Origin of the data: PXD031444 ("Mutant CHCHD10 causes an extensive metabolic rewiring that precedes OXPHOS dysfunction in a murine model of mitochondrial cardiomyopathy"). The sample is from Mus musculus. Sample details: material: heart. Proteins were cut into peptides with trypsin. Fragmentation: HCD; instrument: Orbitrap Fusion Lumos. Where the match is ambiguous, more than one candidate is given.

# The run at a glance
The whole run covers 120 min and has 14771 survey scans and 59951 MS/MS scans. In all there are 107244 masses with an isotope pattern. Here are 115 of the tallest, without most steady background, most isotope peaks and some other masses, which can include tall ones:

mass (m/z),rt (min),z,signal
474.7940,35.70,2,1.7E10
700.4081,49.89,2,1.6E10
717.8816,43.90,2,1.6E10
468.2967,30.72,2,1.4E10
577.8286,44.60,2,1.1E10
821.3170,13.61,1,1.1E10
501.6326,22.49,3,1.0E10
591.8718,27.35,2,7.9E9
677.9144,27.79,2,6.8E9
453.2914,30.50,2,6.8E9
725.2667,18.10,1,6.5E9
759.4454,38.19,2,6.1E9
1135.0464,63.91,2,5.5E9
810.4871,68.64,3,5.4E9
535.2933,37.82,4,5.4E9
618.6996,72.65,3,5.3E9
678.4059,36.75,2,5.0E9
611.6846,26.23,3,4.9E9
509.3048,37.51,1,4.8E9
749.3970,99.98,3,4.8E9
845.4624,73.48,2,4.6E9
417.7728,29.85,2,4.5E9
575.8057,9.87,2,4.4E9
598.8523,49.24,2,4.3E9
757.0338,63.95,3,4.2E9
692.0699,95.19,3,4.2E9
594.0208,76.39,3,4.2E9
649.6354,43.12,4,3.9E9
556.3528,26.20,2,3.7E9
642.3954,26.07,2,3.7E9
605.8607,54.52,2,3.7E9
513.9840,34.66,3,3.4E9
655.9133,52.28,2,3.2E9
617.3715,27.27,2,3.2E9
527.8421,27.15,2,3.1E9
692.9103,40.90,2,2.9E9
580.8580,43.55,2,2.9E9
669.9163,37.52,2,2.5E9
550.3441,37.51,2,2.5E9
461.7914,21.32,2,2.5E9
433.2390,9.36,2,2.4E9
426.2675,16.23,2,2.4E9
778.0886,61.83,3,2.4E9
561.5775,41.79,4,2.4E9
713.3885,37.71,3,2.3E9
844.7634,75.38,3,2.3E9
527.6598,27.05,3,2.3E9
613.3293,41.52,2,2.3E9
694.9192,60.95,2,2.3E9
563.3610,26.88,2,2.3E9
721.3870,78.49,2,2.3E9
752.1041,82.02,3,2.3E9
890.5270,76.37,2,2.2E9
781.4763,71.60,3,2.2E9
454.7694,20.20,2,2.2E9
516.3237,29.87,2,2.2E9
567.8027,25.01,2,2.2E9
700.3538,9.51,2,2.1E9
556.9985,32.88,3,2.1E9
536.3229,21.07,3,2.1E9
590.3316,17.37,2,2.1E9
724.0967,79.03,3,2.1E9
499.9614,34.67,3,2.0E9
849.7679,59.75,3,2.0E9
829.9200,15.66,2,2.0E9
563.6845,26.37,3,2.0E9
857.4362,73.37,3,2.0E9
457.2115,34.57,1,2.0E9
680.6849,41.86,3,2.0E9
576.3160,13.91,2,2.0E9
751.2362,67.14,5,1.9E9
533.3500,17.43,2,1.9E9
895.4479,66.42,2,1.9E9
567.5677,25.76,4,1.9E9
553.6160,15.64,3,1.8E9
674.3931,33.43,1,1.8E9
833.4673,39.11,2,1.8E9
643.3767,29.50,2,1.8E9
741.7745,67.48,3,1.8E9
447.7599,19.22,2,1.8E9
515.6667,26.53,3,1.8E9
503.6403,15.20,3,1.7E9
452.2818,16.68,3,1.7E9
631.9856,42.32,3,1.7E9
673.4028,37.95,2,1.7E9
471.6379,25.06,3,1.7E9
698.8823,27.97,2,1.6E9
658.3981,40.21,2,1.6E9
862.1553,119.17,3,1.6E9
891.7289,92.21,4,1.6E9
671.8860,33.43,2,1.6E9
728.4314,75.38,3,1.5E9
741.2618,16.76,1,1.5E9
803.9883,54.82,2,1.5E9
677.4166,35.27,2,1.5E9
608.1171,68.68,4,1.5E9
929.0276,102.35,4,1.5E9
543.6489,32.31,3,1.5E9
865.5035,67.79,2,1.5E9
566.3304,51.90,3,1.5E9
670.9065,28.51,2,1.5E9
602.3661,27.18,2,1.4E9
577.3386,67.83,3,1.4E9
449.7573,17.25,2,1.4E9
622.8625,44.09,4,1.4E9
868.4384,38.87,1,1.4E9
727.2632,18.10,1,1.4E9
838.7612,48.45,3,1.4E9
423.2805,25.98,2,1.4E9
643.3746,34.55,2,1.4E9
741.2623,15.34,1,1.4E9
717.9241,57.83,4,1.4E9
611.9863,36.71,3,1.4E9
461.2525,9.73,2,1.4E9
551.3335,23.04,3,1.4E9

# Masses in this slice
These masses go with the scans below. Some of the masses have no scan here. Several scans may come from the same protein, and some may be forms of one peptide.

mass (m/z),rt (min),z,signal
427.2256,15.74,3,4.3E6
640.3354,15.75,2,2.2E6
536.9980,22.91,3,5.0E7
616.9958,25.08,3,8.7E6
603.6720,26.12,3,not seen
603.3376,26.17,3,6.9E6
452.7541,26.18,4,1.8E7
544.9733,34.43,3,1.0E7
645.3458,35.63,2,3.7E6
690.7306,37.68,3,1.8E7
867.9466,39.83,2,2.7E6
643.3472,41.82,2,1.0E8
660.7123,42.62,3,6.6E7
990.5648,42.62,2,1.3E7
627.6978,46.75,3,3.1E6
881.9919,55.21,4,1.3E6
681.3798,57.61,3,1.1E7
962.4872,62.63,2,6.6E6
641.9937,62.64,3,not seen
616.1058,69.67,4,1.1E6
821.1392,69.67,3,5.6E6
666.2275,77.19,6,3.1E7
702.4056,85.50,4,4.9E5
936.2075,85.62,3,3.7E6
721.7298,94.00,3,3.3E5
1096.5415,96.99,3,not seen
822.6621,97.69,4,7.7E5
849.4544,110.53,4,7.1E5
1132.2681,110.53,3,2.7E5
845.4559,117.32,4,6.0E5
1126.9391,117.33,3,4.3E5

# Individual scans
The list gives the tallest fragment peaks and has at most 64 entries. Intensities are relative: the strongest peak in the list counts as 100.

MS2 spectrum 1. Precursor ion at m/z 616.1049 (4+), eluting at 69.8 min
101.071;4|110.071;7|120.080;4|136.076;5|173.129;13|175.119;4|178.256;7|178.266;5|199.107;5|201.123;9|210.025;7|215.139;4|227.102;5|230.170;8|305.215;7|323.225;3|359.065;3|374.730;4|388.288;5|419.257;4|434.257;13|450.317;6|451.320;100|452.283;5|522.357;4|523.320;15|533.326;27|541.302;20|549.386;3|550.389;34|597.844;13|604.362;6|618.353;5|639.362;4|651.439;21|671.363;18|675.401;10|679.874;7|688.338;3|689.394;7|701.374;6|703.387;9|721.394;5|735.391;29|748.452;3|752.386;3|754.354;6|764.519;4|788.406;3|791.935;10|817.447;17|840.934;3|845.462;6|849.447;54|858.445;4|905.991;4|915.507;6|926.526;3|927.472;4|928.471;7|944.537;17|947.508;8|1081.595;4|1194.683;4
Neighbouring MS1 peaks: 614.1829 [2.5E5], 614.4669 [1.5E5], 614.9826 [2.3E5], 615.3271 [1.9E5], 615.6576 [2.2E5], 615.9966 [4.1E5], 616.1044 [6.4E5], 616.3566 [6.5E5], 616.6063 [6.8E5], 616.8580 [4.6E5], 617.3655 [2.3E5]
Assignment: (tmtpro)-EVPNTVHLM(ox)QLDITVK(tmtpro) (99%)
Labelled peaks:
| m/z | ion |
|---|---|
| 451.320 | y1 |
| 550.389 | y2 |
| 651.439 | y3 |
| 764.519 | y4 |
| 434.257 | b1 |
| 533.326 | b2 |
| 845.462 | b5 |
| 944.537 | b6 |
| 1081.595 | b7 |
| 541.302 | b7++ |
| 1194.683 | b8 |
| 597.844 | b8++ |
| 671.363 | b9++ |
| 735.391 | b10++ |
| 791.935 | b11++ |
| 849.447 | b12++ |
| 905.991 | b13++ |
| 926.526 | b6-H2O |
| 840.934 | b12-NH3++ |
| 947.508 | b14-H2O++ |
| 173.129 | int TV-CO |
| 201.123 | int TV |
| 215.139 | int IT |
| 101.071 | Q immonium |
| 110.071 | H immonium |
| 305.215 | whole tag |
Probable second peptide in the scan: (tmtpro)-VAEAIQAAVQEQQR, 3+, precursor 615.68. Ions: y1 175.119, b3 604.362, b4 675.401, y5 688.338, y7 858.445

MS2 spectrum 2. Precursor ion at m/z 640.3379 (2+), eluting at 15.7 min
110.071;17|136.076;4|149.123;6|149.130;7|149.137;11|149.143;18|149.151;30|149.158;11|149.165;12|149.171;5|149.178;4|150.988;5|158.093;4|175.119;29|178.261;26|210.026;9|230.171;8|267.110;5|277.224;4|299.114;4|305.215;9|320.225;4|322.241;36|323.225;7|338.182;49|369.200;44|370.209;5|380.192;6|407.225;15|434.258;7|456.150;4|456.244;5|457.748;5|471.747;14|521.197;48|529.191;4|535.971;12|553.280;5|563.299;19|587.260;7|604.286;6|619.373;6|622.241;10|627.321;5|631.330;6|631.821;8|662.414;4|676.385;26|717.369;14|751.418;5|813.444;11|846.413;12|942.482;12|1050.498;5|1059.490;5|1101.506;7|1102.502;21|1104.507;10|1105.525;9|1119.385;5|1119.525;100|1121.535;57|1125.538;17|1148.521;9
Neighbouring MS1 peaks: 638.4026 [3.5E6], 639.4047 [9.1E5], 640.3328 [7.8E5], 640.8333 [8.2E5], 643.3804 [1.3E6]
Assignment: (tmtpro)-EEIHEYR (99%)
Labelled peaks:
| m/z | ion |
|---|---|
| 175.119 | y1 |
| 338.182 | y2 |
| 604.286 | y4 |
| 717.369 | y5 |
| 846.413 | y6 |
| 434.258 | b1 |
| 563.299 | b2 |
| 676.385 | b3 |
| 813.444 | b4 |
| 407.225 | b4++ |
| 942.482 | b5 |
| 471.747 | b5++ |
| 553.280 | b6++ |
| 158.093 | y1-NH3 |
| 587.260 | y4-NH3 |
| 631.330 | parent-H2O++ |
| 631.821 | parent-NH3++ |
| 380.192 | int EIH |
| 110.071 | H immonium |
| 136.076 | Y immonium |
| 305.215 | whole tag |

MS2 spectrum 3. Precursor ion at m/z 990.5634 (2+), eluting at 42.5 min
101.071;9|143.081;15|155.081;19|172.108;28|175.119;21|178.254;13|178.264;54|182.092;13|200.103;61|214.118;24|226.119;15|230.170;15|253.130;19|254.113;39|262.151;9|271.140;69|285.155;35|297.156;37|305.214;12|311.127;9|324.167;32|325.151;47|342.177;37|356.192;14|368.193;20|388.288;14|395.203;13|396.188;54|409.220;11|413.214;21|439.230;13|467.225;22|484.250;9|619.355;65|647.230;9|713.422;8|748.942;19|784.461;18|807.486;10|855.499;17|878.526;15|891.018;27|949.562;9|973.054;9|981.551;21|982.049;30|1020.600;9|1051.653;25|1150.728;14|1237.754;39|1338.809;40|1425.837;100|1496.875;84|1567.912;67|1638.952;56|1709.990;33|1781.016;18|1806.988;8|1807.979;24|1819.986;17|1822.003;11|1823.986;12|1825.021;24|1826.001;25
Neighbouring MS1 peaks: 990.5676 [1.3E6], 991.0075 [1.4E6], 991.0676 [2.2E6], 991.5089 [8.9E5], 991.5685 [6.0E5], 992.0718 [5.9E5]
Assignment: QAAAAAASTSVK(tmtpro)PIFSR (99%)
Labelled peaks:
| m/z | ion |
|---|---|
| 175.119 | y1 |
| 262.151 | y2 |
| 409.220 | y3 |
| 619.355 | y5 |
| 1051.653 | y6 |
| 1150.728 | y7 |
| 1237.754 | y8 |
| 1338.809 | y9 |
| 1425.837 | y10 |
| 713.422 | y10++ |
| 1496.875 | y11 |
| 748.942 | y11++ |
| 1567.912 | y12 |
| 784.461 | y12++ |
| 1638.952 | y13 |
| 1709.990 | y14 |
| 855.499 | y14++ |
| 1781.016 | y15 |
| 891.018 | y15++ |
| 200.103 | b2 |
| 271.140 | b3 |
| 342.177 | b4 |
| 413.214 | b5 |
| 484.250 | b6 |
| 182.092 | b2-H2O |
| 253.130 | b3-H2O |
| 254.113 | b3-NH3 |
| 324.167 | b4-H2O |
| 325.151 | b4-NH3 |
| 395.203 | b5-H2O |
| 396.188 | b5-NH3 |
| 467.225 | b6-NH3 |
| 101.071 | a1 |
| 172.108 | a2 |
| 981.551 | parent-H2O++ |
| 982.049 | parent-NH3++ |
| 143.081 | int AA |
| 214.118 | int AAA |
| 285.155 | int AAAA |
| 305.214 | whole tag |

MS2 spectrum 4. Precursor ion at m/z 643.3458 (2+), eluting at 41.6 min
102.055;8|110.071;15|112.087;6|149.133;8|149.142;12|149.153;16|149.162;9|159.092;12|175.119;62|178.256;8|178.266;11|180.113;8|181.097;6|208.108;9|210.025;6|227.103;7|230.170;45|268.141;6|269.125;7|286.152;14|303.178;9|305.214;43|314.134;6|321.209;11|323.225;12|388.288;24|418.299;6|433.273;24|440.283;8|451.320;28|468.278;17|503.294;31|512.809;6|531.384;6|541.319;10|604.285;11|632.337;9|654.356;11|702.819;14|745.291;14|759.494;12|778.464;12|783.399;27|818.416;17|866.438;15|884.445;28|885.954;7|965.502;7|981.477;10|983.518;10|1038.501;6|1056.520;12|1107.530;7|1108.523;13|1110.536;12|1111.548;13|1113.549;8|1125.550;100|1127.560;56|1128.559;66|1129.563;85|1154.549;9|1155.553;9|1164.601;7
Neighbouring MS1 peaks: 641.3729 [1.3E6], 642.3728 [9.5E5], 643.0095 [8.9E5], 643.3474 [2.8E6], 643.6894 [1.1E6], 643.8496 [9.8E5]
Assignment: (tmtpro)-YWETVQR (99%)
Labelled peaks:
| m/z | ion |
|---|---|
| 175.119 | y1 |
| 303.178 | y2 |
| 503.294 | y4 |
| 632.337 | y5 |
| 818.416 | y6 |
| 468.278 | b1 |
| 654.356 | b2 |
| 783.399 | b3 |
| 884.445 | b4 |
| 983.518 | b5 |
| 286.152 | y2-NH3 |
| 866.438 | b4-H2O |
| 965.502 | b5-H2O |
| 440.283 | a1 |
| 102.055 | E immonium |
| 112.087 | R-NH3 immonium |
| 159.092 | W immonium |
| 305.214 | whole tag |

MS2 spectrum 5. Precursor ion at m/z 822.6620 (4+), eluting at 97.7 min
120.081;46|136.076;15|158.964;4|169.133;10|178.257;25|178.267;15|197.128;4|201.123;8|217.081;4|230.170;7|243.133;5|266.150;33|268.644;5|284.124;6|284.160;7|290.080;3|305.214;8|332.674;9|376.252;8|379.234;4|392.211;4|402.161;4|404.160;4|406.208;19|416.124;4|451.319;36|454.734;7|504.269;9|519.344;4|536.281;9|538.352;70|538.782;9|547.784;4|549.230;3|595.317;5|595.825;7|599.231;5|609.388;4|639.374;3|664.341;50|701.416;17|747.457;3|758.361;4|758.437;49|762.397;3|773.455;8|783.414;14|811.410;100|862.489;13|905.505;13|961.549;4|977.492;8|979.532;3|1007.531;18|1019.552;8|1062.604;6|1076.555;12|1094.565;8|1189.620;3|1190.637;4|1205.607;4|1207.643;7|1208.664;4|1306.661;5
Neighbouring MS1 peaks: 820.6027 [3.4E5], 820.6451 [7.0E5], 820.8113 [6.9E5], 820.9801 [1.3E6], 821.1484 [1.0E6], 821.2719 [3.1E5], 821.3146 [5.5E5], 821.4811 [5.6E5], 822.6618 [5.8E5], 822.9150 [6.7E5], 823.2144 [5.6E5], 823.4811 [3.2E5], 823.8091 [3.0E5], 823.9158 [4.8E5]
Assignment: (tmtpro)-AC(cam)QFPVSLLEEC(cam)SGVTDANFGYSK(tmtpro) (99%)
Labelled peaks:
| m/z | ion |
|---|---|
| 451.319 | y1 |
| 538.352 | y2 |
| 701.416 | y3 |
| 758.437 | y4 |
| 905.505 | y5 |
| 1019.552 | y6 |
| 1205.607 | y8 |
| 1306.661 | y9 |
| 376.252 | b1 |
| 536.281 | b2 |
| 664.341 | b3 |
| 811.410 | b4 |
| 1007.531 | b6 |
| 1094.565 | b7 |
| 1207.643 | b8 |
| 1076.555 | b7-H2O |
| 783.414 | a4 |
| 979.532 | a6 |
| 169.133 | int PV-CO |
| 197.128 | int PV |
| 201.123 | int SL |
| 217.081 | int TD |
| 243.133 | int LE |
| 266.150 | int PVS-H2O |
| 284.160 | int PVS |
| 290.080 | int EC(cam) |
| 402.161 | int TDAN |
| 404.160 | int C(cam)SGV |
| 639.374 | int PVSLLE |
| 120.081 | F immonium |
| 136.076 | Y immonium |
| 305.214 | whole tag |

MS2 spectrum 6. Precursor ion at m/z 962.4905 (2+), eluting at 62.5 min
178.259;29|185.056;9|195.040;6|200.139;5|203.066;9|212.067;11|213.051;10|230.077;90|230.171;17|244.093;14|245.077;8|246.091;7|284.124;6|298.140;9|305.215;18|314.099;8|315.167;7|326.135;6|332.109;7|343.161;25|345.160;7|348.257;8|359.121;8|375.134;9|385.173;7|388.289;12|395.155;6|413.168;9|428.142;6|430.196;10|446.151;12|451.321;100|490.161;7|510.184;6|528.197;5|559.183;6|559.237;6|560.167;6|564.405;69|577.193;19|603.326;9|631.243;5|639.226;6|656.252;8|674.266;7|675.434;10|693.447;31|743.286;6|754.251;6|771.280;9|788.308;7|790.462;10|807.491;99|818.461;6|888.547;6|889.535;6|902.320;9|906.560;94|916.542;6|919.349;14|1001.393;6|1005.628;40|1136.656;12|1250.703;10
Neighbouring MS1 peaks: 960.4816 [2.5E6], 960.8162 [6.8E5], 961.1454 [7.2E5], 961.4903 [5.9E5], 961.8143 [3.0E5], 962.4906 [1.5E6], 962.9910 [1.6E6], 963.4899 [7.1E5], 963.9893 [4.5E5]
Assignment: DNISDENMVVNELK(tmtpro) (99%)
Labelled peaks:
| m/z | ion |
|---|---|
| 451.321 | y1 |
| 564.405 | y2 |
| 693.447 | y3 |
| 807.491 | y4 |
| 906.560 | y5 |
| 1005.628 | y6 |
| 1250.703 | y8 |
| 230.077 | b2 |
| 343.161 | b3 |
| 430.196 | b4 |
| 674.266 | b6 |
| 788.308 | b7 |
| 919.349 | b8 |
| 675.434 | y3-H2O |
| 790.462 | y4-NH3 |
| 888.547 | y5-H2O |
| 889.535 | y5-NH3 |
| 212.067 | b2-H2O |
| 213.051 | b2-NH3 |
| 326.135 | b3-NH3 |
| 413.168 | b4-NH3 |
| 528.197 | b5-NH3 |
| 656.252 | b6-H2O |
| 771.280 | b7-NH3 |
| 902.320 | b8-NH3 |
| 1001.393 | b9-NH3 |
| 315.167 | a3 |
| 185.056 | int SD-H2O |
| 203.066 | int SD |
| 244.093 | int EN |
| 245.077 | int DE |
| 246.091 | int NM |
| 314.099 | int SDE-H2O |
| 332.109 | int SDE |
| 345.160 | int NMV |
| 359.121 | int DEN |
| 375.134 | int ENM |
| 446.151 | int SDEN |
| 490.161 | int DENM |
| 305.215 | whole tag |

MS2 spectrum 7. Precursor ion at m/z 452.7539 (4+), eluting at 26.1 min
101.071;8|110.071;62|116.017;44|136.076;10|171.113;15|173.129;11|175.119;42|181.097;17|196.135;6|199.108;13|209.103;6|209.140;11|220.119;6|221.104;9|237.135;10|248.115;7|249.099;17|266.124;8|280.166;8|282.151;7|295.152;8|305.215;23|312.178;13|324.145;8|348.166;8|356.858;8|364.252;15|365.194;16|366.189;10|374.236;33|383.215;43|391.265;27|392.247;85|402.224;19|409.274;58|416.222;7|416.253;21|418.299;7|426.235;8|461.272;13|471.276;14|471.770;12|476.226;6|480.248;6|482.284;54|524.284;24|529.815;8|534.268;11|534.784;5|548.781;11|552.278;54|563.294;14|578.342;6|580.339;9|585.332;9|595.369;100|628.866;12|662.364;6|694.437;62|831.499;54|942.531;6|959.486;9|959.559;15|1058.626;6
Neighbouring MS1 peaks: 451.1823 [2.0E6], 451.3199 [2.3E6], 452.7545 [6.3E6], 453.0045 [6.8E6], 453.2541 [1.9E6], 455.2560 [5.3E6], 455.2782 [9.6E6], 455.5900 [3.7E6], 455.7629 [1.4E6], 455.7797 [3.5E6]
Assignment: (tmtpro)-SC(cam)PTVQHVLVAHR (99%)
Labelled peaks:
| m/z | ion |
|---|---|
| 175.119 | y1 |
| 312.178 | y2 |
| 383.215 | y3 |
| 482.284 | y4 |
| 595.369 | y5 |
| 694.437 | y6 |
| 831.499 | y7 |
| 416.253 | y7++ |
| 959.559 | y8 |
| 1058.626 | y9 |
| 529.815 | y9++ |
| 580.339 | y10++ |
| 628.866 | y11++ |
| 392.247 | b1 |
| 552.278 | b2 |
| 295.152 | y2-NH3 |
| 366.189 | y3-NH3 |
| 578.342 | y5-NH3 |
| 942.531 | y8-NH3 |
| 471.770 | y8-NH3++ |
| 534.268 | b2-H2O |
| 548.781 | b7-H2O++ |
| 364.252 | a1 |
| 524.284 | a2 |
| 171.113 | int VA |
| 181.097 | int PT-H2O |
| 199.108 | int PT |
| 209.103 | int AH |
| 209.140 | int HV-CO |
| 237.135 | int HV |
| 266.124 | int QH |
| 365.194 | int VQH |
| 426.235 | int PTVQ |
| 563.294 | int PTVQH |
| 662.364 | int PTVQHV |
| 101.071 | Q immonium |
| 110.071 | H immonium |
| 305.215 | whole tag |

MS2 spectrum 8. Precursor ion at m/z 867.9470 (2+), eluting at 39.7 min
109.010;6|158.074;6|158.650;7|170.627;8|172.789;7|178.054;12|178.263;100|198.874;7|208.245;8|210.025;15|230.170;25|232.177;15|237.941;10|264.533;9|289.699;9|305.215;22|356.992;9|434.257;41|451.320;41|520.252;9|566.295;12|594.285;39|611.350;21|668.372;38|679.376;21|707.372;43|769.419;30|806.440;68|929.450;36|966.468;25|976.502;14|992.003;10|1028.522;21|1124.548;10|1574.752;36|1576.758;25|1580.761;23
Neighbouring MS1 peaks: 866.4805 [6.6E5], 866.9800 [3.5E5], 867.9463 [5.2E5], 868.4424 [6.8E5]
Assignment: (tmtpro)-EC(cam)LVC(cam)TGC(cam)K(tmtpro) (99%)
Labelled peaks:
| m/z | ion |
|---|---|
| 451.320 | y1 |
| 611.350 | y2 |
| 668.372 | y3 |
| 769.419 | y4 |
| 929.450 | y5 |
| 1028.522 | y6 |
| 434.257 | b1 |
| 594.285 | b2 |
| 707.372 | b3 |
| 806.440 | b4 |
| 966.468 | b5 |
| 1124.548 | b7 |
| 566.295 | a2 |
| 679.376 | a3 |
| 305.215 | whole tag |

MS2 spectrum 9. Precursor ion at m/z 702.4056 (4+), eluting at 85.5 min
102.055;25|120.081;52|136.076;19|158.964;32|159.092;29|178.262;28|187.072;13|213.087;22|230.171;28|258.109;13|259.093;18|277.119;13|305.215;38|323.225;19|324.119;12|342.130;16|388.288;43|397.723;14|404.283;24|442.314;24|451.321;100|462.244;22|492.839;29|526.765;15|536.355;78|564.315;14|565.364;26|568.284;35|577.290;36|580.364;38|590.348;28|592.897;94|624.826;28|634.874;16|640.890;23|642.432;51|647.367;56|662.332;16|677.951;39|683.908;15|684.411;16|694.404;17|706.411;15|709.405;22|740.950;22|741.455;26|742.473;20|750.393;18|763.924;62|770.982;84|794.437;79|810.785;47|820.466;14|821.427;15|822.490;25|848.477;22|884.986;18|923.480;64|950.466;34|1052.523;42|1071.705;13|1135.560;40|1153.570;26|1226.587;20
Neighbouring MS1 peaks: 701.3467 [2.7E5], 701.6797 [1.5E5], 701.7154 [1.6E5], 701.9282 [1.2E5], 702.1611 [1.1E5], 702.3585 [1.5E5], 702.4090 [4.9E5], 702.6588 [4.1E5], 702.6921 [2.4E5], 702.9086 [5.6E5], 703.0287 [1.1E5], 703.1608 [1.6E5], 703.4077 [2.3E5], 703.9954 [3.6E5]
Assignment: (tmtpro)-VGEGFEETLGEAVISTK(tmtpro)K(tmtpro) (50%); alternatively (tmtpro)-VGEGFEETLGEAVLSTK(tmtpro)K(tmtpro) (50%)
Labelled peaks (best match):
| m/z | ion |
|---|---|
| 451.321 | y1 |
| 442.314 | y2++ |
| 492.839 | y3++ |
| 1071.705 | y4 |
| 536.355 | y4++ |
| 592.897 | y5++ |
| 642.432 | y6++ |
| 677.951 | y7++ |
| 742.473 | y8++ |
| 770.982 | y9++ |
| 404.283 | b1 |
| 590.348 | b3 |
| 647.367 | b4 |
| 794.437 | b5 |
| 923.480 | b6 |
| 1052.523 | b7 |
| 1153.570 | b8 |
| 1135.560 | b8-H2O |
| 187.072 | int GE |
| 258.109 | int GEA |
| 259.093 | int EE |
| 277.119 | int FE |
| 102.055 | E immonium |
| 120.081 | F immonium |
| 305.215 | whole tag |

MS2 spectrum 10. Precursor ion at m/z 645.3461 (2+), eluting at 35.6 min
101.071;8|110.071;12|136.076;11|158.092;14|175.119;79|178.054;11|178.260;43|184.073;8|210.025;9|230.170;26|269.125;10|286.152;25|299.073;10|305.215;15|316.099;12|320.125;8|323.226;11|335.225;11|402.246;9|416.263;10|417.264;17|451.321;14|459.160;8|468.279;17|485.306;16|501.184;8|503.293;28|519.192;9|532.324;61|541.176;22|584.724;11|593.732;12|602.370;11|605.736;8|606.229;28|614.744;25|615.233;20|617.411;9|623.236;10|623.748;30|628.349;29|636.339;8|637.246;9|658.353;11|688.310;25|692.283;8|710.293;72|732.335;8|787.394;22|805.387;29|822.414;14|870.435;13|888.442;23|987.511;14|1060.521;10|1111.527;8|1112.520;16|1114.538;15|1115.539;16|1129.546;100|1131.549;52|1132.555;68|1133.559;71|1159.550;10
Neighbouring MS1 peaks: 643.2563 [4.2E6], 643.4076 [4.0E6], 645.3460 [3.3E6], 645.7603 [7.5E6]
Relative to scan 4, this peptide measures about 4.00 Da heavier. Recurring here: that scan's b1, y1 and y4. Shifted by that mass: scan 4's b2 to 658.353, b3 to 787.394, b4 to 888.442, b5 to 987.511, y6 to 822.414.
Assignment: (tmtpro)-YW(kyn)ETVQR (90%)
Labelled peaks:
| m/z | ion |
|---|---|
| 175.119 | y1 |
| 402.246 | y3 |
| 503.293 | y4 |
| 822.414 | y6 |
| 468.279 | b1 |
| 658.353 | b2 |
| 787.394 | b3 |
| 888.442 | b4 |
| 987.511 | b5 |
| 158.092 | y1-NH3 |
| 286.152 | y2-NH3 |
| 805.387 | y6-NH3 |
| 870.435 | b4-H2O |
| 636.339 | parent-H2O++ |
| 101.071 | Q immonium |
| 136.076 | Y immonium |
| 305.215 | whole tag |

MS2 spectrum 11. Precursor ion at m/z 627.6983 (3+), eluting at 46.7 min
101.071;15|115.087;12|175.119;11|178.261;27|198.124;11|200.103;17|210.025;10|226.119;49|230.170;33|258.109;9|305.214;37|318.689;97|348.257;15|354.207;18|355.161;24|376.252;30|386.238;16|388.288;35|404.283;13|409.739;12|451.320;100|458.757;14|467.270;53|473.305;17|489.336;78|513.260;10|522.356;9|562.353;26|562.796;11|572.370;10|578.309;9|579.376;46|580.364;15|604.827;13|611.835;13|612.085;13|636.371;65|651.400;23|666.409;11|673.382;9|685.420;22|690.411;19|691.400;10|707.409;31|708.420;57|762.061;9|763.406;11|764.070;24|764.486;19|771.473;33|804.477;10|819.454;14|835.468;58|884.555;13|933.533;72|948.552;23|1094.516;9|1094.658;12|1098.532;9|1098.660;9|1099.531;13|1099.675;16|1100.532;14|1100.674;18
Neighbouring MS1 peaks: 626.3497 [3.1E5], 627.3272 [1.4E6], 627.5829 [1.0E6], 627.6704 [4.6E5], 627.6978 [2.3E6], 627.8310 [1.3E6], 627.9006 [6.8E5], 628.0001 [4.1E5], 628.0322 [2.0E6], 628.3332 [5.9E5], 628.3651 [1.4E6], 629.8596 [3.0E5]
Assignment: (tmtpro)-AIM(ox)AQLPQEQK(tmtpro) (99%)
Labelled peaks:
| m/z | ion |
|---|---|
| 451.320 | y1 |
| 579.376 | y2 |
| 708.420 | y3 |
| 933.533 | y5 |
| 467.270 | y5++ |
| 376.252 | b1 |
| 489.336 | b2 |
| 636.371 | b3 |
| 707.409 | b4 |
| 835.468 | b5 |
| 948.552 | b6 |
| 562.353 | y2-NH3 |
| 690.411 | y3-H2O |
| 691.400 | y3-NH3 |
| 819.454 | y4-NH3 |
| 409.739 | y4-H2O++ |
| 458.757 | y5-NH3++ |
| 572.370 | b3-CH4SO |
| 771.473 | b5-CH4SO |
| 884.555 | b6-CH4SO |
| 348.257 | a1 |
| 198.124 | int PQ-CO |
| 200.103 | int AQ |
| 226.119 | int PQ |
| 258.109 | int QE |
| 355.161 | int PQE |
| 101.071 | Q immonium |
| 305.214 | whole tag |

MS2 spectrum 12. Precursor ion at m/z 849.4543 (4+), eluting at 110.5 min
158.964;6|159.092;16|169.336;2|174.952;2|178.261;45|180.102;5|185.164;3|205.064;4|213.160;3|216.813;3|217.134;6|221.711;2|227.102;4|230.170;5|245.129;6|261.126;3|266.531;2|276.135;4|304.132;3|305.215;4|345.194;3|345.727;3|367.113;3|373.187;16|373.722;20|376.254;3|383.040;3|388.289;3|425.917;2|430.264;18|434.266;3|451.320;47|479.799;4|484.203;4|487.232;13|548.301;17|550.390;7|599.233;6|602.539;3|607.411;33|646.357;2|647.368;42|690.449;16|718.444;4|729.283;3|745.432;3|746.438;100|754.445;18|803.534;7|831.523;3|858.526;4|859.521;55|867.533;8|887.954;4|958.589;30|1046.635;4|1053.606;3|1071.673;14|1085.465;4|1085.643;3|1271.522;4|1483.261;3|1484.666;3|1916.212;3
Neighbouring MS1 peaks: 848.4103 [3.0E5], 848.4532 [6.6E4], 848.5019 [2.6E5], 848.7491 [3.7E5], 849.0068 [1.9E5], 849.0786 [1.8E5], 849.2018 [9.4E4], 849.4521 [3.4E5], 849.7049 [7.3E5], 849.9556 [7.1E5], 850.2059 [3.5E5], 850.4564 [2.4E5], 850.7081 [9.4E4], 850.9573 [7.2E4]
Assignment: (tmtpro)-AGDVVLVIPFQNPEEQDEGWLM(ox)GVK(tmtpro) (99%)
Labelled peaks:
| m/z | ion |
|---|---|
| 451.320 | y1 |
| 550.390 | y2 |
| 607.411 | y3 |
| 754.445 | y4 |
| 867.533 | y5 |
| 434.266 | y5++ |
| 1053.606 | y6 |
| 376.254 | b1 |
| 548.301 | b3 |
| 647.368 | b4 |
| 746.438 | b5 |
| 859.521 | b6 |
| 958.589 | b7 |
| 1071.673 | b8 |
| 690.449 | y4-CH4SO |
| 803.534 | y5-CH4SO |
| 1046.635 | y7-CH4SO |
| 718.444 | a5 |
| 831.523 | a6 |
| 185.164 | int VL-CO |
| 205.064 | int M(ox)G |
| 213.160 | int VL |
| 217.134 | int PF-CO |
| 227.102 | int PE |
| 245.129 | int PF |
| 261.126 | int LM(ox) |
| 276.135 | int FQ |
| 304.132 | int M(ox)GV |
| 373.187 | int PFQ |
| 484.203 | int PEEQ |
| 487.232 | int PFQN |
| 599.233 | int PEEQD |
| 159.092 | W immonium |
| 305.215 | whole tag |

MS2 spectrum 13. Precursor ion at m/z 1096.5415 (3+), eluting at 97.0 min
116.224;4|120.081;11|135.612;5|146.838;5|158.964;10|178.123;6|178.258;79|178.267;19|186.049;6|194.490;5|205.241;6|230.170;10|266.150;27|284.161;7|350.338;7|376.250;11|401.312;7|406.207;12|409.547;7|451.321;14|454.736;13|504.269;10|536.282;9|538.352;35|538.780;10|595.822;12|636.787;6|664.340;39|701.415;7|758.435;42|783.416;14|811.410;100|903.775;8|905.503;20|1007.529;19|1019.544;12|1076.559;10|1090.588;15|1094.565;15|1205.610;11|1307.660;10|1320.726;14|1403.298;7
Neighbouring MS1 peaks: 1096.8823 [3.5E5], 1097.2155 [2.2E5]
The same neutral mass as scan 5, at another charge. The peaks in common include that scan's b7, y1, y2, y3, y4, y5, y6 and y8.
Assignment: (tmtpro)-AC(cam)QFPVSLLEEC(cam)SGVTDANFGYSK(tmtpro) (90%)
Labelled peaks:
| m/z | ion |
|---|---|
| 451.321 | y1 |
| 538.352 | y2 |
| 701.415 | y3 |
| 758.435 | y4 |
| 905.503 | y5 |
| 1019.544 | y6 |
| 1090.588 | y7 |
| 1205.610 | y8 |
| 376.250 | b1 |
| 536.282 | b2 |
| 664.340 | b3 |
| 811.410 | b4 |
| 1007.529 | b6 |
| 1094.565 | b7 |
| 1320.726 | b9 |
| 1076.559 | b7-H2O |
| 783.416 | a4 |
| 266.150 | int PVS-H2O |
| 284.161 | int PVS |
| 120.081 | F immonium |

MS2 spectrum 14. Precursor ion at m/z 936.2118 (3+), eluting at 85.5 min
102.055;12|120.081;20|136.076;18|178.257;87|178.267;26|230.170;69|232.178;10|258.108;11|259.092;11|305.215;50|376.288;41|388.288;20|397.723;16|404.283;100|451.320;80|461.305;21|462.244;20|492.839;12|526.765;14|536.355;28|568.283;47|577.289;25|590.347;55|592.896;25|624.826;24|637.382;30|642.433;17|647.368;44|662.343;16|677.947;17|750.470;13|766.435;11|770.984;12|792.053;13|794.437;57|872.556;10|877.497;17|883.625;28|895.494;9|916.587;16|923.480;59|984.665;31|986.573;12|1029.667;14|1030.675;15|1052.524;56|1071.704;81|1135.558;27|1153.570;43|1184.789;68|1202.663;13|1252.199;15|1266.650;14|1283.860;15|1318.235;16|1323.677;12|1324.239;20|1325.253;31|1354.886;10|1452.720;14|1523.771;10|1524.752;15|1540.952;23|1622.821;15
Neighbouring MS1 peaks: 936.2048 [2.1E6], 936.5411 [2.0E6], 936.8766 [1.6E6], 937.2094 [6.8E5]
Assignment: (tmtpro)-VGEGFEETLGEAVISTK(tmtpro)K(tmtpro) (45%); alternatively (tmtpro)-VGEGFEETLGEAVLSTK(tmtpro)K(tmtpro) (45%)
Labelled peaks (best match):
| m/z | ion |
|---|---|
| 451.320 | y1 |
| 883.625 | y2 |
| 984.665 | y3 |
| 492.839 | y3++ |
| 1071.704 | y4 |
| 536.355 | y4++ |
| 1184.789 | y5 |
| 592.896 | y5++ |
| 1283.860 | y6 |
| 642.433 | y6++ |
| 1354.886 | y7 |
| 677.947 | y7++ |
| 1540.952 | y9 |
| 770.984 | y9++ |
| 404.283 | b1 |
| 461.305 | b2 |
| 590.347 | b3 |
| 647.368 | b4 |
| 794.437 | b5 |
| 923.480 | b6 |
| 1052.524 | b7 |
| 1153.570 | b8 |
| 1266.650 | b9 |
| 1323.677 | b10 |
| 1452.720 | b11 |
| 1622.821 | b13 |
| 1135.558 | b8-H2O |
| 376.288 | a1 |
| 258.108 | int GEA |
| 259.092 | int EE |
| 102.055 | E immonium |
| 120.081 | F immonium |
| 305.215 | whole tag |

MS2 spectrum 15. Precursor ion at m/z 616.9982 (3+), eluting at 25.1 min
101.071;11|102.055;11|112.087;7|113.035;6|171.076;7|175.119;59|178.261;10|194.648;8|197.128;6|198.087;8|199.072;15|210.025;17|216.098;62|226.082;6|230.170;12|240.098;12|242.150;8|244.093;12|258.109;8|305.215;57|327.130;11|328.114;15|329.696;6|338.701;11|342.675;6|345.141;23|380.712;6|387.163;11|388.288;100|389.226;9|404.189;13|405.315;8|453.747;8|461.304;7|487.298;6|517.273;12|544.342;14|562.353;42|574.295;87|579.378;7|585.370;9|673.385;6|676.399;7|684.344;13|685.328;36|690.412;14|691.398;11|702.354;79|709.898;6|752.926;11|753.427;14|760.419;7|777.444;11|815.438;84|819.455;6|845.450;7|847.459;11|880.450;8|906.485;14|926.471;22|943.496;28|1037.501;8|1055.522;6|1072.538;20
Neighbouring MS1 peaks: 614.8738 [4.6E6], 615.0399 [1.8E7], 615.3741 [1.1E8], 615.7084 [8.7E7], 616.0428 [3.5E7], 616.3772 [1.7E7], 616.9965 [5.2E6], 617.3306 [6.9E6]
Assignment: TNEK(tmtpro)EQLQGLNDR (99%)
Labelled peaks:
| m/z | ion |
|---|---|
| 175.119 | y1 |
| 404.189 | y3 |
| 517.273 | y4 |
| 574.295 | y5 |
| 702.354 | y6 |
| 815.438 | y7 |
| 943.496 | y8 |
| 1072.538 | y9 |
| 752.926 | y10++ |
| 216.098 | b2 |
| 345.141 | b3 |
| 777.444 | b4 |
| 389.226 | b4++ |
| 906.485 | b5 |
| 453.747 | b5++ |
| 387.163 | y3-NH3 |
| 684.344 | y6-H2O |
| 685.328 | y6-NH3 |
| 342.675 | y6-H2O++ |
| 926.471 | y8-NH3 |
| 1055.522 | y9-NH3 |
| 198.087 | b2-H2O |
| 199.072 | b2-NH3 |
| 327.130 | b3-H2O |
| 328.114 | b3-NH3 |
| 760.419 | b4-NH3 |
| 380.712 | b4-NH3++ |
| 226.082 | int NE-H2O |
| 240.098 | int EQ-H2O |
| 242.150 | int QL |
| 244.093 | int NE |
| 258.109 | int EQ |
| 544.342 | int EK(tmtpro)-H2O |
| 562.353 | int EK(tmtpro) |
| 673.385 | int EK(tmtpro)E-H2O |
| 676.399 | int NEK(tmtpro) |
| 690.412 | int K(tmtpro)EQ |
| 691.398 | int EK(tmtpro)E |
| 819.455 | int EK(tmtpro)EQ |
| 101.071 | Q immonium |
| 102.055 | E immonium |
| 112.087 | R-NH3 immonium |
| 305.215 | whole tag |
| 753.427 | y10++ M+1 |

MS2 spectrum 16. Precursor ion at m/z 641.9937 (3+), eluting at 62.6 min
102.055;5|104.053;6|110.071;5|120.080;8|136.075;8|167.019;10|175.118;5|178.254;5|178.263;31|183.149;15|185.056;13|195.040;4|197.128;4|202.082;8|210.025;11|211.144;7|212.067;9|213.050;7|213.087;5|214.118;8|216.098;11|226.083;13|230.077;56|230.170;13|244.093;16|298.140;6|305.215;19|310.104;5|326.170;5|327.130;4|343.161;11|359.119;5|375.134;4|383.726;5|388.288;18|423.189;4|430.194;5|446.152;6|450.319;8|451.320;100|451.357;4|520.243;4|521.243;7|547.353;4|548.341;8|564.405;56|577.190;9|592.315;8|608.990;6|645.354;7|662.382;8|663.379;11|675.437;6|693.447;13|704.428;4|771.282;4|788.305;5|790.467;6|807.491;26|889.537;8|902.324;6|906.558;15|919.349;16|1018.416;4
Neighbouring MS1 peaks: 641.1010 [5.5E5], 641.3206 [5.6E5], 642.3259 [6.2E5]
Same neutral mass as scan 6, in a different charge state and at about the same time. The peaks in common include that scan's b4, b7, b8, y1, y2, y3, y4 and y5.
Assignment: DNISDENMVVNELK(tmtpro) (99%)
Labelled peaks:
| m/z | ion |
|---|---|
| 451.320 | y1 |
| 564.405 | y2 |
| 693.447 | y3 |
| 807.491 | y4 |
| 906.558 | y5 |
| 230.077 | b2 |
| 343.161 | b3 |
| 430.194 | b4 |
| 788.305 | b7 |
| 919.349 | b8 |
| 1018.416 | b9 |
| 675.437 | y3-H2O |
| 790.467 | y4-NH3 |
| 889.537 | y5-NH3 |
| 212.067 | b2-H2O |
| 213.050 | b2-NH3 |
| 771.282 | b7-NH3 |
| 902.324 | b8-NH3 |
| 202.082 | a2 |
| 214.118 | int VN |
| 216.098 | int EN-CO |
| 226.083 | int EN-H2O |
| 244.093 | int EN |
| 359.119 | int DEN |
| 375.134 | int ENM |
| 446.152 | int SDEN |
| 102.055 | E immonium |
| 104.053 | M immonium |
| 305.215 | whole tag |

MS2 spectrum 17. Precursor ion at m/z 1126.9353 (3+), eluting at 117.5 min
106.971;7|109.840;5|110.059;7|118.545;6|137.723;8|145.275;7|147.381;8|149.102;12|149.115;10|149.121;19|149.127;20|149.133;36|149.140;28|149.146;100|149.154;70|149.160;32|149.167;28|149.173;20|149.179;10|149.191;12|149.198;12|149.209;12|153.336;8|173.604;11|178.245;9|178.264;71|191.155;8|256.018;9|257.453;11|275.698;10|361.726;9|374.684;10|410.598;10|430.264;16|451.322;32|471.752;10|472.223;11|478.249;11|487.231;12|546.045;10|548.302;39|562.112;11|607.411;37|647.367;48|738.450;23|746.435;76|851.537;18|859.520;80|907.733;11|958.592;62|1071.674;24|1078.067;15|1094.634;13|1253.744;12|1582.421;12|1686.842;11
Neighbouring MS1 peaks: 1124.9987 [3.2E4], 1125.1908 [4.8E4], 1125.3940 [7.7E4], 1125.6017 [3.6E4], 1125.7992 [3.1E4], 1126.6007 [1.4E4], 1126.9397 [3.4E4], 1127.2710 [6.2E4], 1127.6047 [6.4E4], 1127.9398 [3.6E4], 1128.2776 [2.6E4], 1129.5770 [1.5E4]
Compared with scan 12, the neutral mass is about 16.00 Da lighter. Shared peaks include that scan's b3, b4, b5, b6, b7, b8, y1 and y3. Shifted by that mass: scan 12's y4 to 738.450, y5 to 851.537.
Assignment: (tmtpro)-AGDVVLVIPFQNPEEQDEGWLMGVK(tmtpro) (99%)
Labelled peaks:
| m/z | ion |
|---|---|
| 451.322 | y1 |
| 275.698 | y2++ |
| 607.411 | y3 |
| 738.450 | y4 |
| 851.537 | y5 |
| 1094.634 | y7 |
| 548.302 | b3 |
| 647.367 | b4 |
| 746.435 | b5 |
| 859.520 | b6 |
| 958.592 | b7 |
| 1071.674 | b8 |
| 487.231 | int PFQN |

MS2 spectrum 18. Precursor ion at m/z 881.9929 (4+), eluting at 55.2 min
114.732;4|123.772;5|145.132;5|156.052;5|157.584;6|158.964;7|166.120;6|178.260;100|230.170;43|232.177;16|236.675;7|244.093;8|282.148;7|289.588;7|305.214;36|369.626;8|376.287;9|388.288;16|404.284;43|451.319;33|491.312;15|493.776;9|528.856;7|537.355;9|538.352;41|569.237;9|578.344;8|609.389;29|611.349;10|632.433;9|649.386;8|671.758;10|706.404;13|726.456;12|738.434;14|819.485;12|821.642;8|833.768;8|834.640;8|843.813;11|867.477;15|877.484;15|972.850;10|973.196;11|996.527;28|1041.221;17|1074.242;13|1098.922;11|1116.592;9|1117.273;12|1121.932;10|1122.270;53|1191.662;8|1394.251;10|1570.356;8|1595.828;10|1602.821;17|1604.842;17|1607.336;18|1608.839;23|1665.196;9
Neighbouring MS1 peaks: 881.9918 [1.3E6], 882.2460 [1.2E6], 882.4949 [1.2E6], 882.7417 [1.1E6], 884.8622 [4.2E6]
Assignment: (tmtpro)-VSSAGLSLK(tmtpro)K(tmtpro)EEEEEEEEASK(tmtpro) (99%)
Labelled peaks:
| m/z | ion |
|---|---|
| 451.319 | y1 |
| 538.352 | y2 |
| 609.389 | y3 |
| 738.434 | y4 |
| 867.477 | y5 |
| 996.527 | y6 |
| 1041.221 | y20+++ |
| 404.284 | b1 |
| 491.312 | b2 |
| 578.344 | b3 |
| 649.386 | b4 |
| 706.404 | b5 |
| 819.485 | b6 |
| 726.456 | b9++ |
| 671.758 | b11+++ |
| 843.813 | b15+++ |
| 1394.251 | b17++ |
| 972.850 | b18+++ |
| 376.287 | a1 |
| 877.484 | parent-H2O++++ |
| 305.214 | whole tag |

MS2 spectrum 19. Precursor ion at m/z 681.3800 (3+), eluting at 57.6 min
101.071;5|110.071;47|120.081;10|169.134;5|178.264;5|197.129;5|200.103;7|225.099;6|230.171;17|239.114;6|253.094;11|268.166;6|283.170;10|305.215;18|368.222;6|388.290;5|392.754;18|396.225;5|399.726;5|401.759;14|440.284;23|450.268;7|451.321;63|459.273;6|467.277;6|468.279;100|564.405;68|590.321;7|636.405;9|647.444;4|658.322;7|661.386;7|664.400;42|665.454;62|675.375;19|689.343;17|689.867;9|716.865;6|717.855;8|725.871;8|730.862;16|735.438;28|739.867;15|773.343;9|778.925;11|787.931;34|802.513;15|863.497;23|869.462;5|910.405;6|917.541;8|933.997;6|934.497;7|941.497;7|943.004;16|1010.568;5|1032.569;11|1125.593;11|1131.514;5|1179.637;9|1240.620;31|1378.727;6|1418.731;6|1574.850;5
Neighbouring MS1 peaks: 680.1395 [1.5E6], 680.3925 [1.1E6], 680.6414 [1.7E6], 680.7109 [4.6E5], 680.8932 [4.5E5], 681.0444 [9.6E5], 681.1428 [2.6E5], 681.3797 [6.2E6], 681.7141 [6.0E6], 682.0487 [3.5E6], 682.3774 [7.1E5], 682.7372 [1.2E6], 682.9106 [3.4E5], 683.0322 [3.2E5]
Assignment: (tmtpro)-YPVAQFDDHTLK(tmtpro) (99%)
Labelled peaks:
| m/z | ion |
|---|---|
| 451.321 | y1 |
| 564.405 | y2 |
| 665.454 | y3 |
| 802.513 | y4 |
| 401.759 | y4++ |
| 917.541 | y5 |
| 459.273 | y5++ |
| 1032.569 | y6 |
| 1179.637 | y7 |
| 590.321 | y7++ |
| 1378.727 | y9 |
| 689.867 | y9++ |
| 1574.850 | y11 |
| 787.931 | y11++ |
| 468.279 | b1 |
| 664.400 | b3 |
| 735.438 | b4 |
| 863.497 | b5 |
| 1010.568 | b6 |
| 1125.593 | b7 |
| 1240.620 | b8 |
| 689.343 | b9++ |
| 739.867 | b10++ |
| 647.444 | y3-H2O |
| 392.754 | y4-H2O++ |
| 450.268 | y5-H2O++ |
| 778.925 | y11-H2O++ |
| 730.862 | b10-H2O++ |
| 440.284 | a1 |
| 636.405 | a3 |
| 675.375 | parent-H2O+++ |
| 169.134 | int PV-CO |
| 197.129 | int PV |
| 200.103 | int AQ |
| 225.099 | int DH-CO |
| 239.114 | int HT |
| 253.094 | int DH |
| 268.166 | int PVA |
| 396.225 | int PVAQ |
| 658.322 | int PVAQFD |
| 101.071 | Q immonium |
| 110.071 | H immonium |
| 120.081 | F immonium |
| 305.215 | whole tag |

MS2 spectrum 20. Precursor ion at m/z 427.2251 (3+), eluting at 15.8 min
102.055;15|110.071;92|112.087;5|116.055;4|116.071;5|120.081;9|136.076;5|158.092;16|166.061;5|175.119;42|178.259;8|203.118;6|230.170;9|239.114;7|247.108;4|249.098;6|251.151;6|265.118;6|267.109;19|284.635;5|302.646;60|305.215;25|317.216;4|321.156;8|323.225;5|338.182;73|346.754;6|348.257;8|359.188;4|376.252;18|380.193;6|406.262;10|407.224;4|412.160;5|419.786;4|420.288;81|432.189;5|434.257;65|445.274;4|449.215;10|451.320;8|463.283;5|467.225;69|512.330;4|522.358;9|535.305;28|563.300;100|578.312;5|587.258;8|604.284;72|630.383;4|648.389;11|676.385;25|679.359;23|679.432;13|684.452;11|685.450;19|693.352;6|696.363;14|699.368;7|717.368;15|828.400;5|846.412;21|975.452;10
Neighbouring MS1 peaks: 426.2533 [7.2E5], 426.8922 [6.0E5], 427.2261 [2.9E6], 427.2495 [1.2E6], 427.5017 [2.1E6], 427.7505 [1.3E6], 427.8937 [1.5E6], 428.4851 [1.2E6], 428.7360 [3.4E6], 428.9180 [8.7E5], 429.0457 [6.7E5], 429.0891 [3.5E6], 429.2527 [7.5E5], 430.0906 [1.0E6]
Same neutral mass as scan 2, at another charge and at about the same time. Shared peaks include scan 2's b2, b3, b4++, y1, y2, y4, y5 and y6.
Assignment: (tmtpro)-EEIHEYR (99%)
Labelled peaks:
| m/z | ion |
|---|---|
| 175.119 | y1 |
| 338.182 | y2 |
| 467.225 | y3 |
| 604.284 | y4 |
| 302.646 | y4++ |
| 717.368 | y5 |
| 359.188 | y5++ |
| 846.412 | y6 |
| 434.257 | b1 |
| 563.300 | b2 |
| 676.385 | b3 |
| 407.224 | b4++ |
| 158.092 | y1-NH3 |
| 321.156 | y2-NH3 |
| 449.215 | y3-H2O |
| 587.258 | y4-NH3 |
| 828.400 | y6-H2O |
| 406.262 | a1 |
| 535.305 | a2 |
| 648.389 | a3 |
| 239.114 | int HE-CO |
| 249.098 | int HE-H2O |
| 251.151 | int IH |
| 267.109 | int HE |
| 380.193 | int EIH |
| 102.055 | E immonium |
| 110.071 | H immonium |
| 112.087 | R-NH3 immonium |
| 136.076 | Y immonium |
| 305.215 | whole tag |

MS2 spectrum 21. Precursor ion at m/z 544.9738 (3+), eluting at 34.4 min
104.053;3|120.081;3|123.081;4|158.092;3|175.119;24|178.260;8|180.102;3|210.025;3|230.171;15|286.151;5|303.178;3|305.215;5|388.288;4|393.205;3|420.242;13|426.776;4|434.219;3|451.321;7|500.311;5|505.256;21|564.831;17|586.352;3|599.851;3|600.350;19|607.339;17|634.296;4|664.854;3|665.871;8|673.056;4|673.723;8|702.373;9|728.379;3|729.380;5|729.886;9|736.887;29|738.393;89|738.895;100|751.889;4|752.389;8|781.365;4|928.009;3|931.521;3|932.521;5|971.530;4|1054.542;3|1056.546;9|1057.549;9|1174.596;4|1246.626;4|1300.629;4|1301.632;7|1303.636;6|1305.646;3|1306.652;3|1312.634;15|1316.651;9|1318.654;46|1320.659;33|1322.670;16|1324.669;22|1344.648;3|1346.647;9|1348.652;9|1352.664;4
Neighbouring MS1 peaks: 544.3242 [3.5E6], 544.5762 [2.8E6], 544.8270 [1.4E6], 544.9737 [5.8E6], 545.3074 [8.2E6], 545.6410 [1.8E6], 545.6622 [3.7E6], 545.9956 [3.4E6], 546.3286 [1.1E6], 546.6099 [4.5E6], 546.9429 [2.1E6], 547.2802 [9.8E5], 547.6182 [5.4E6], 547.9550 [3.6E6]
Assignment: (tmtpro)-DK(tmtpro)FEAMQR (99%)
Labelled peaks:
| m/z | ion |
|---|---|
| 175.119 | y1 |
| 303.178 | y2 |
| 434.219 | y3 |
| 505.256 | y4 |
| 634.296 | y5 |
| 781.365 | y6 |
| 607.339 | y7++ |
| 420.242 | b1 |
| 426.776 | b2++ |
| 500.311 | b3++ |
| 564.831 | b4++ |
| 600.350 | b5++ |
| 665.871 | b6++ |
| 158.092 | y1-NH3 |
| 286.151 | y2-NH3 |
| 104.053 | M immonium |
| 120.081 | F immonium |
| 305.215 | whole tag |

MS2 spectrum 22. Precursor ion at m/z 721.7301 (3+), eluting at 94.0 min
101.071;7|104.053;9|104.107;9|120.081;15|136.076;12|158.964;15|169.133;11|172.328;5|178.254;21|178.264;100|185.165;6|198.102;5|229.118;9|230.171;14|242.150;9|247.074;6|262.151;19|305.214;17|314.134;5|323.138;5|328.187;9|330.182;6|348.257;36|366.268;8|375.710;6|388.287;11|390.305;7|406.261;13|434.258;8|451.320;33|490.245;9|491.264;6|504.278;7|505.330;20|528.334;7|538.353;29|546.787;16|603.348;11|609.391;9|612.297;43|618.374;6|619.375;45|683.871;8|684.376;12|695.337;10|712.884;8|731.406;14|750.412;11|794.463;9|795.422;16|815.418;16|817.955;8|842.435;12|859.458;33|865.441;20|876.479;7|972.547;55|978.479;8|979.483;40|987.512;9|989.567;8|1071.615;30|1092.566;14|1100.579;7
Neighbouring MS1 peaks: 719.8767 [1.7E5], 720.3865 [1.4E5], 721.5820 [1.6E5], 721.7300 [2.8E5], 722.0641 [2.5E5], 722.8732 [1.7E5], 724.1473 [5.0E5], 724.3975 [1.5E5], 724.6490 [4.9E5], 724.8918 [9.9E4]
Assignment: (tmtpro)-TVNMDNLVLQQVLESR (99%)
Labelled peaks:
| m/z | ion |
|---|---|
| 262.151 | y2 |
| 504.278 | y4 |
| 603.348 | y5 |
| 731.406 | y6 |
| 859.458 | y7 |
| 972.547 | y8 |
| 1071.615 | y9 |
| 406.261 | b1 |
| 505.330 | b2 |
| 619.375 | b3 |
| 750.412 | b4 |
| 865.441 | b5 |
| 979.483 | b6 |
| 1092.566 | b7 |
| 842.435 | y7-NH3 |
| 101.071 | Q immonium |
| 104.053 | M immonium |
| 305.214 | whole tag |

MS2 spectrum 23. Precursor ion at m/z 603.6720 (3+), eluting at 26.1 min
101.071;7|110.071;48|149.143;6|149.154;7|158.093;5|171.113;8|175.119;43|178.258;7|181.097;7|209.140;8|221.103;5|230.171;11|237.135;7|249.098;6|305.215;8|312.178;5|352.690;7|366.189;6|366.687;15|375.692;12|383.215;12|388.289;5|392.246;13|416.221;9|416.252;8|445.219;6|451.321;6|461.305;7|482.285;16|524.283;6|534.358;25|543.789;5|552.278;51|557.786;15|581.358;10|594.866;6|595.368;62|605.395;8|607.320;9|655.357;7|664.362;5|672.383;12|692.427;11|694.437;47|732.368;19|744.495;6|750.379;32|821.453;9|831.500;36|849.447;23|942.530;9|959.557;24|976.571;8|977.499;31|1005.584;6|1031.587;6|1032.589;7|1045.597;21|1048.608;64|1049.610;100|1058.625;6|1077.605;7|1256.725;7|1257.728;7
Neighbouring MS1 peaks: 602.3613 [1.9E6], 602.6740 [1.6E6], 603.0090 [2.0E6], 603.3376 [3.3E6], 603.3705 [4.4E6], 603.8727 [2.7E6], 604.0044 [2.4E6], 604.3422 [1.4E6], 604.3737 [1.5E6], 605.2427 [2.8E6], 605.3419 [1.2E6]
Assignment: (tmtpro)-SC(cam)PTVQHVLVAHR selected as M+1 (99%)
Labelled peaks:
| m/z | ion |
|---|---|
| 175.119 | y1 |
| 312.178 | y2 |
| 383.215 | y3 |
| 482.285 | y4 |
| 595.368 | y5 |
| 694.437 | y6 |
| 831.500 | y7 |
| 416.252 | y7++ |
| 959.557 | y8 |
| 1058.625 | y9 |
| 1256.725 | y11 |
| 392.246 | b1 |
| 552.278 | b2 |
| 750.379 | b4 |
| 849.447 | b5 |
| 977.499 | b6 |
| 557.786 | b7++ |
| 607.320 | b8++ |
| 158.093 | y1-NH3 |
| 366.189 | y3-NH3 |
| 942.530 | y8-NH3 |
| 732.368 | b4-H2O |
| 524.283 | a2 |
| 821.453 | a5 |
| 171.113 | int VA |
| 209.140 | int HV-CO |
| 237.135 | int HV |
| 101.071 | Q immonium |
| 110.071 | H immonium |
| 305.215 | whole tag |
| 1257.728 | y11 M+1 |

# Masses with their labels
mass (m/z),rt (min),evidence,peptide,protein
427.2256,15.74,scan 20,(tmtpro)-EEIHEYR,Ina
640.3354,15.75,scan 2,(tmtpro)-EEIHEYR,Ina
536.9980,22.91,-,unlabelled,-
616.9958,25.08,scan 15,TNEK(tmtpro)EQLQGLNDR,Ina
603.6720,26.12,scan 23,(tmtpro)-SC(cam)PTVQHVLVAHR selected as M+1,Acss1
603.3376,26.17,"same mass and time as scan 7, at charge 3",(tmtpro)-SC(cam)PTVQHVLVAHR,Acss1
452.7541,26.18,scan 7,(tmtpro)-SC(cam)PTVQHVLVAHR,Acss1
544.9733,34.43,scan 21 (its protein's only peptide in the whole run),(tmtpro)-DK(tmtpro)FEAMQR,Nexn (rests on one peptide)
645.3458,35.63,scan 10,(tmtpro)-YW(kyn)ETVQR,Acss1
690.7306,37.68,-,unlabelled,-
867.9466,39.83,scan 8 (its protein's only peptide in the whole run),(tmtpro)-EC(cam)LVC(cam)TGC(cam)K(tmtpro),Fhl3 (rests on one peptide)
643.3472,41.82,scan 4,(tmtpro)-YWETVQR,Acss1
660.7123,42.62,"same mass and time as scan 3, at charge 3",QAAAAAASTSVK(tmtpro)PIFSR,Ndufa6
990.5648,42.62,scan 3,QAAAAAASTSVK(tmtpro)PIFSR,Ndufa6
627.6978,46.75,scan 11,(tmtpro)-AIM(ox)AQLPQEQK(tmtpro),Ctnna1
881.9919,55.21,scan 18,(tmtpro)-VSSAGLSLK(tmtpro)K(tmtpro)EEEEEEEEASK(tmtpro),Ina
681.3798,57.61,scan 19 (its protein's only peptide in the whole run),(tmtpro)-YPVAQFDDHTLK(tmtpro),Serping1 (rests on one peptide)
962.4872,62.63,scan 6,DNISDENMVVNELK(tmtpro),Acss1
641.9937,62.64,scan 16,DNISDENMVVNELK(tmtpro),Acss1
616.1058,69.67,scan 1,(tmtpro)-EVPNTVHLM(ox)QLDITVK(tmtpro),Ndufa6
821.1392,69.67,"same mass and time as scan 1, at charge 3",(tmtpro)-EVPNTVHLM(ox)QLDITVK(tmtpro),Ndufa6
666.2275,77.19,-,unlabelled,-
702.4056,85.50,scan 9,(tmtpro)-VGEGFEETLGEAVISTK(tmtpro)K(tmtpro) (I or L uncertain),Ina
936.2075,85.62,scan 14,(tmtpro)-VGEGFEETLGEAVISTK(tmtpro)K(tmtpro) (I or L uncertain),Ina
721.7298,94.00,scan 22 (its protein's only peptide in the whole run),(tmtpro)-TVNMDNLVLQQVLESR,Gsdme (rests on one peptide)
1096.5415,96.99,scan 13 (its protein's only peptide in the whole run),(tmtpro)-AC(cam)QFPVSLLEEC(cam)SGVTDANFGYSK(tmtpro),Atp1b3 (rests on one peptide)
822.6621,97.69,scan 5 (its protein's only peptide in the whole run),(tmtpro)-AC(cam)QFPVSLLEEC(cam)SGVTDANFGYSK(tmtpro),Atp1b3 (rests on one peptide)
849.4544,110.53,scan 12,(tmtpro)-AGDVVLVIPFQNPEEQDEGWLM(ox)GVK(tmtpro),Bin1
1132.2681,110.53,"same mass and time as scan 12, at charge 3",(tmtpro)-AGDVVLVIPFQNPEEQDEGWLM(ox)GVK(tmtpro),Bin1
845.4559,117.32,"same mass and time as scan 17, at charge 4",(tmtpro)-AGDVVLVIPFQNPEEQDEGWLMGVK(tmtpro),Bin1
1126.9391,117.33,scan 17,(tmtpro)-AGDVVLVIPFQNPEEQDEGWLMGVK(tmtpro),Bin1

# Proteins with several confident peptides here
- Scans 1 and 3: 2 peptides of NADH dehydrogenase [ubiquinone] 1 alpha subcomplex subunit 6 (Ndufa6, Q9CQZ5). These scans cover residues 10-26 and 45-60 of its 131 residues.
- Scans 2, 9, 14, 15, 18 and 20: 4 peptides of Alpha-internexin (Ina, P46660). These scans cover residues 92-104, 310-316, 439-459 and 468-485 of its 501 residues.
- Scans 4, 6, 7, 10, 16 and 23: 3 peptides of Acetyl-coenzyme A synthetase 2-like, mitochondrial (Acss1, Q99NB1). These scans cover residues 234-246, 365-371 and 593-606 of its 682 residues.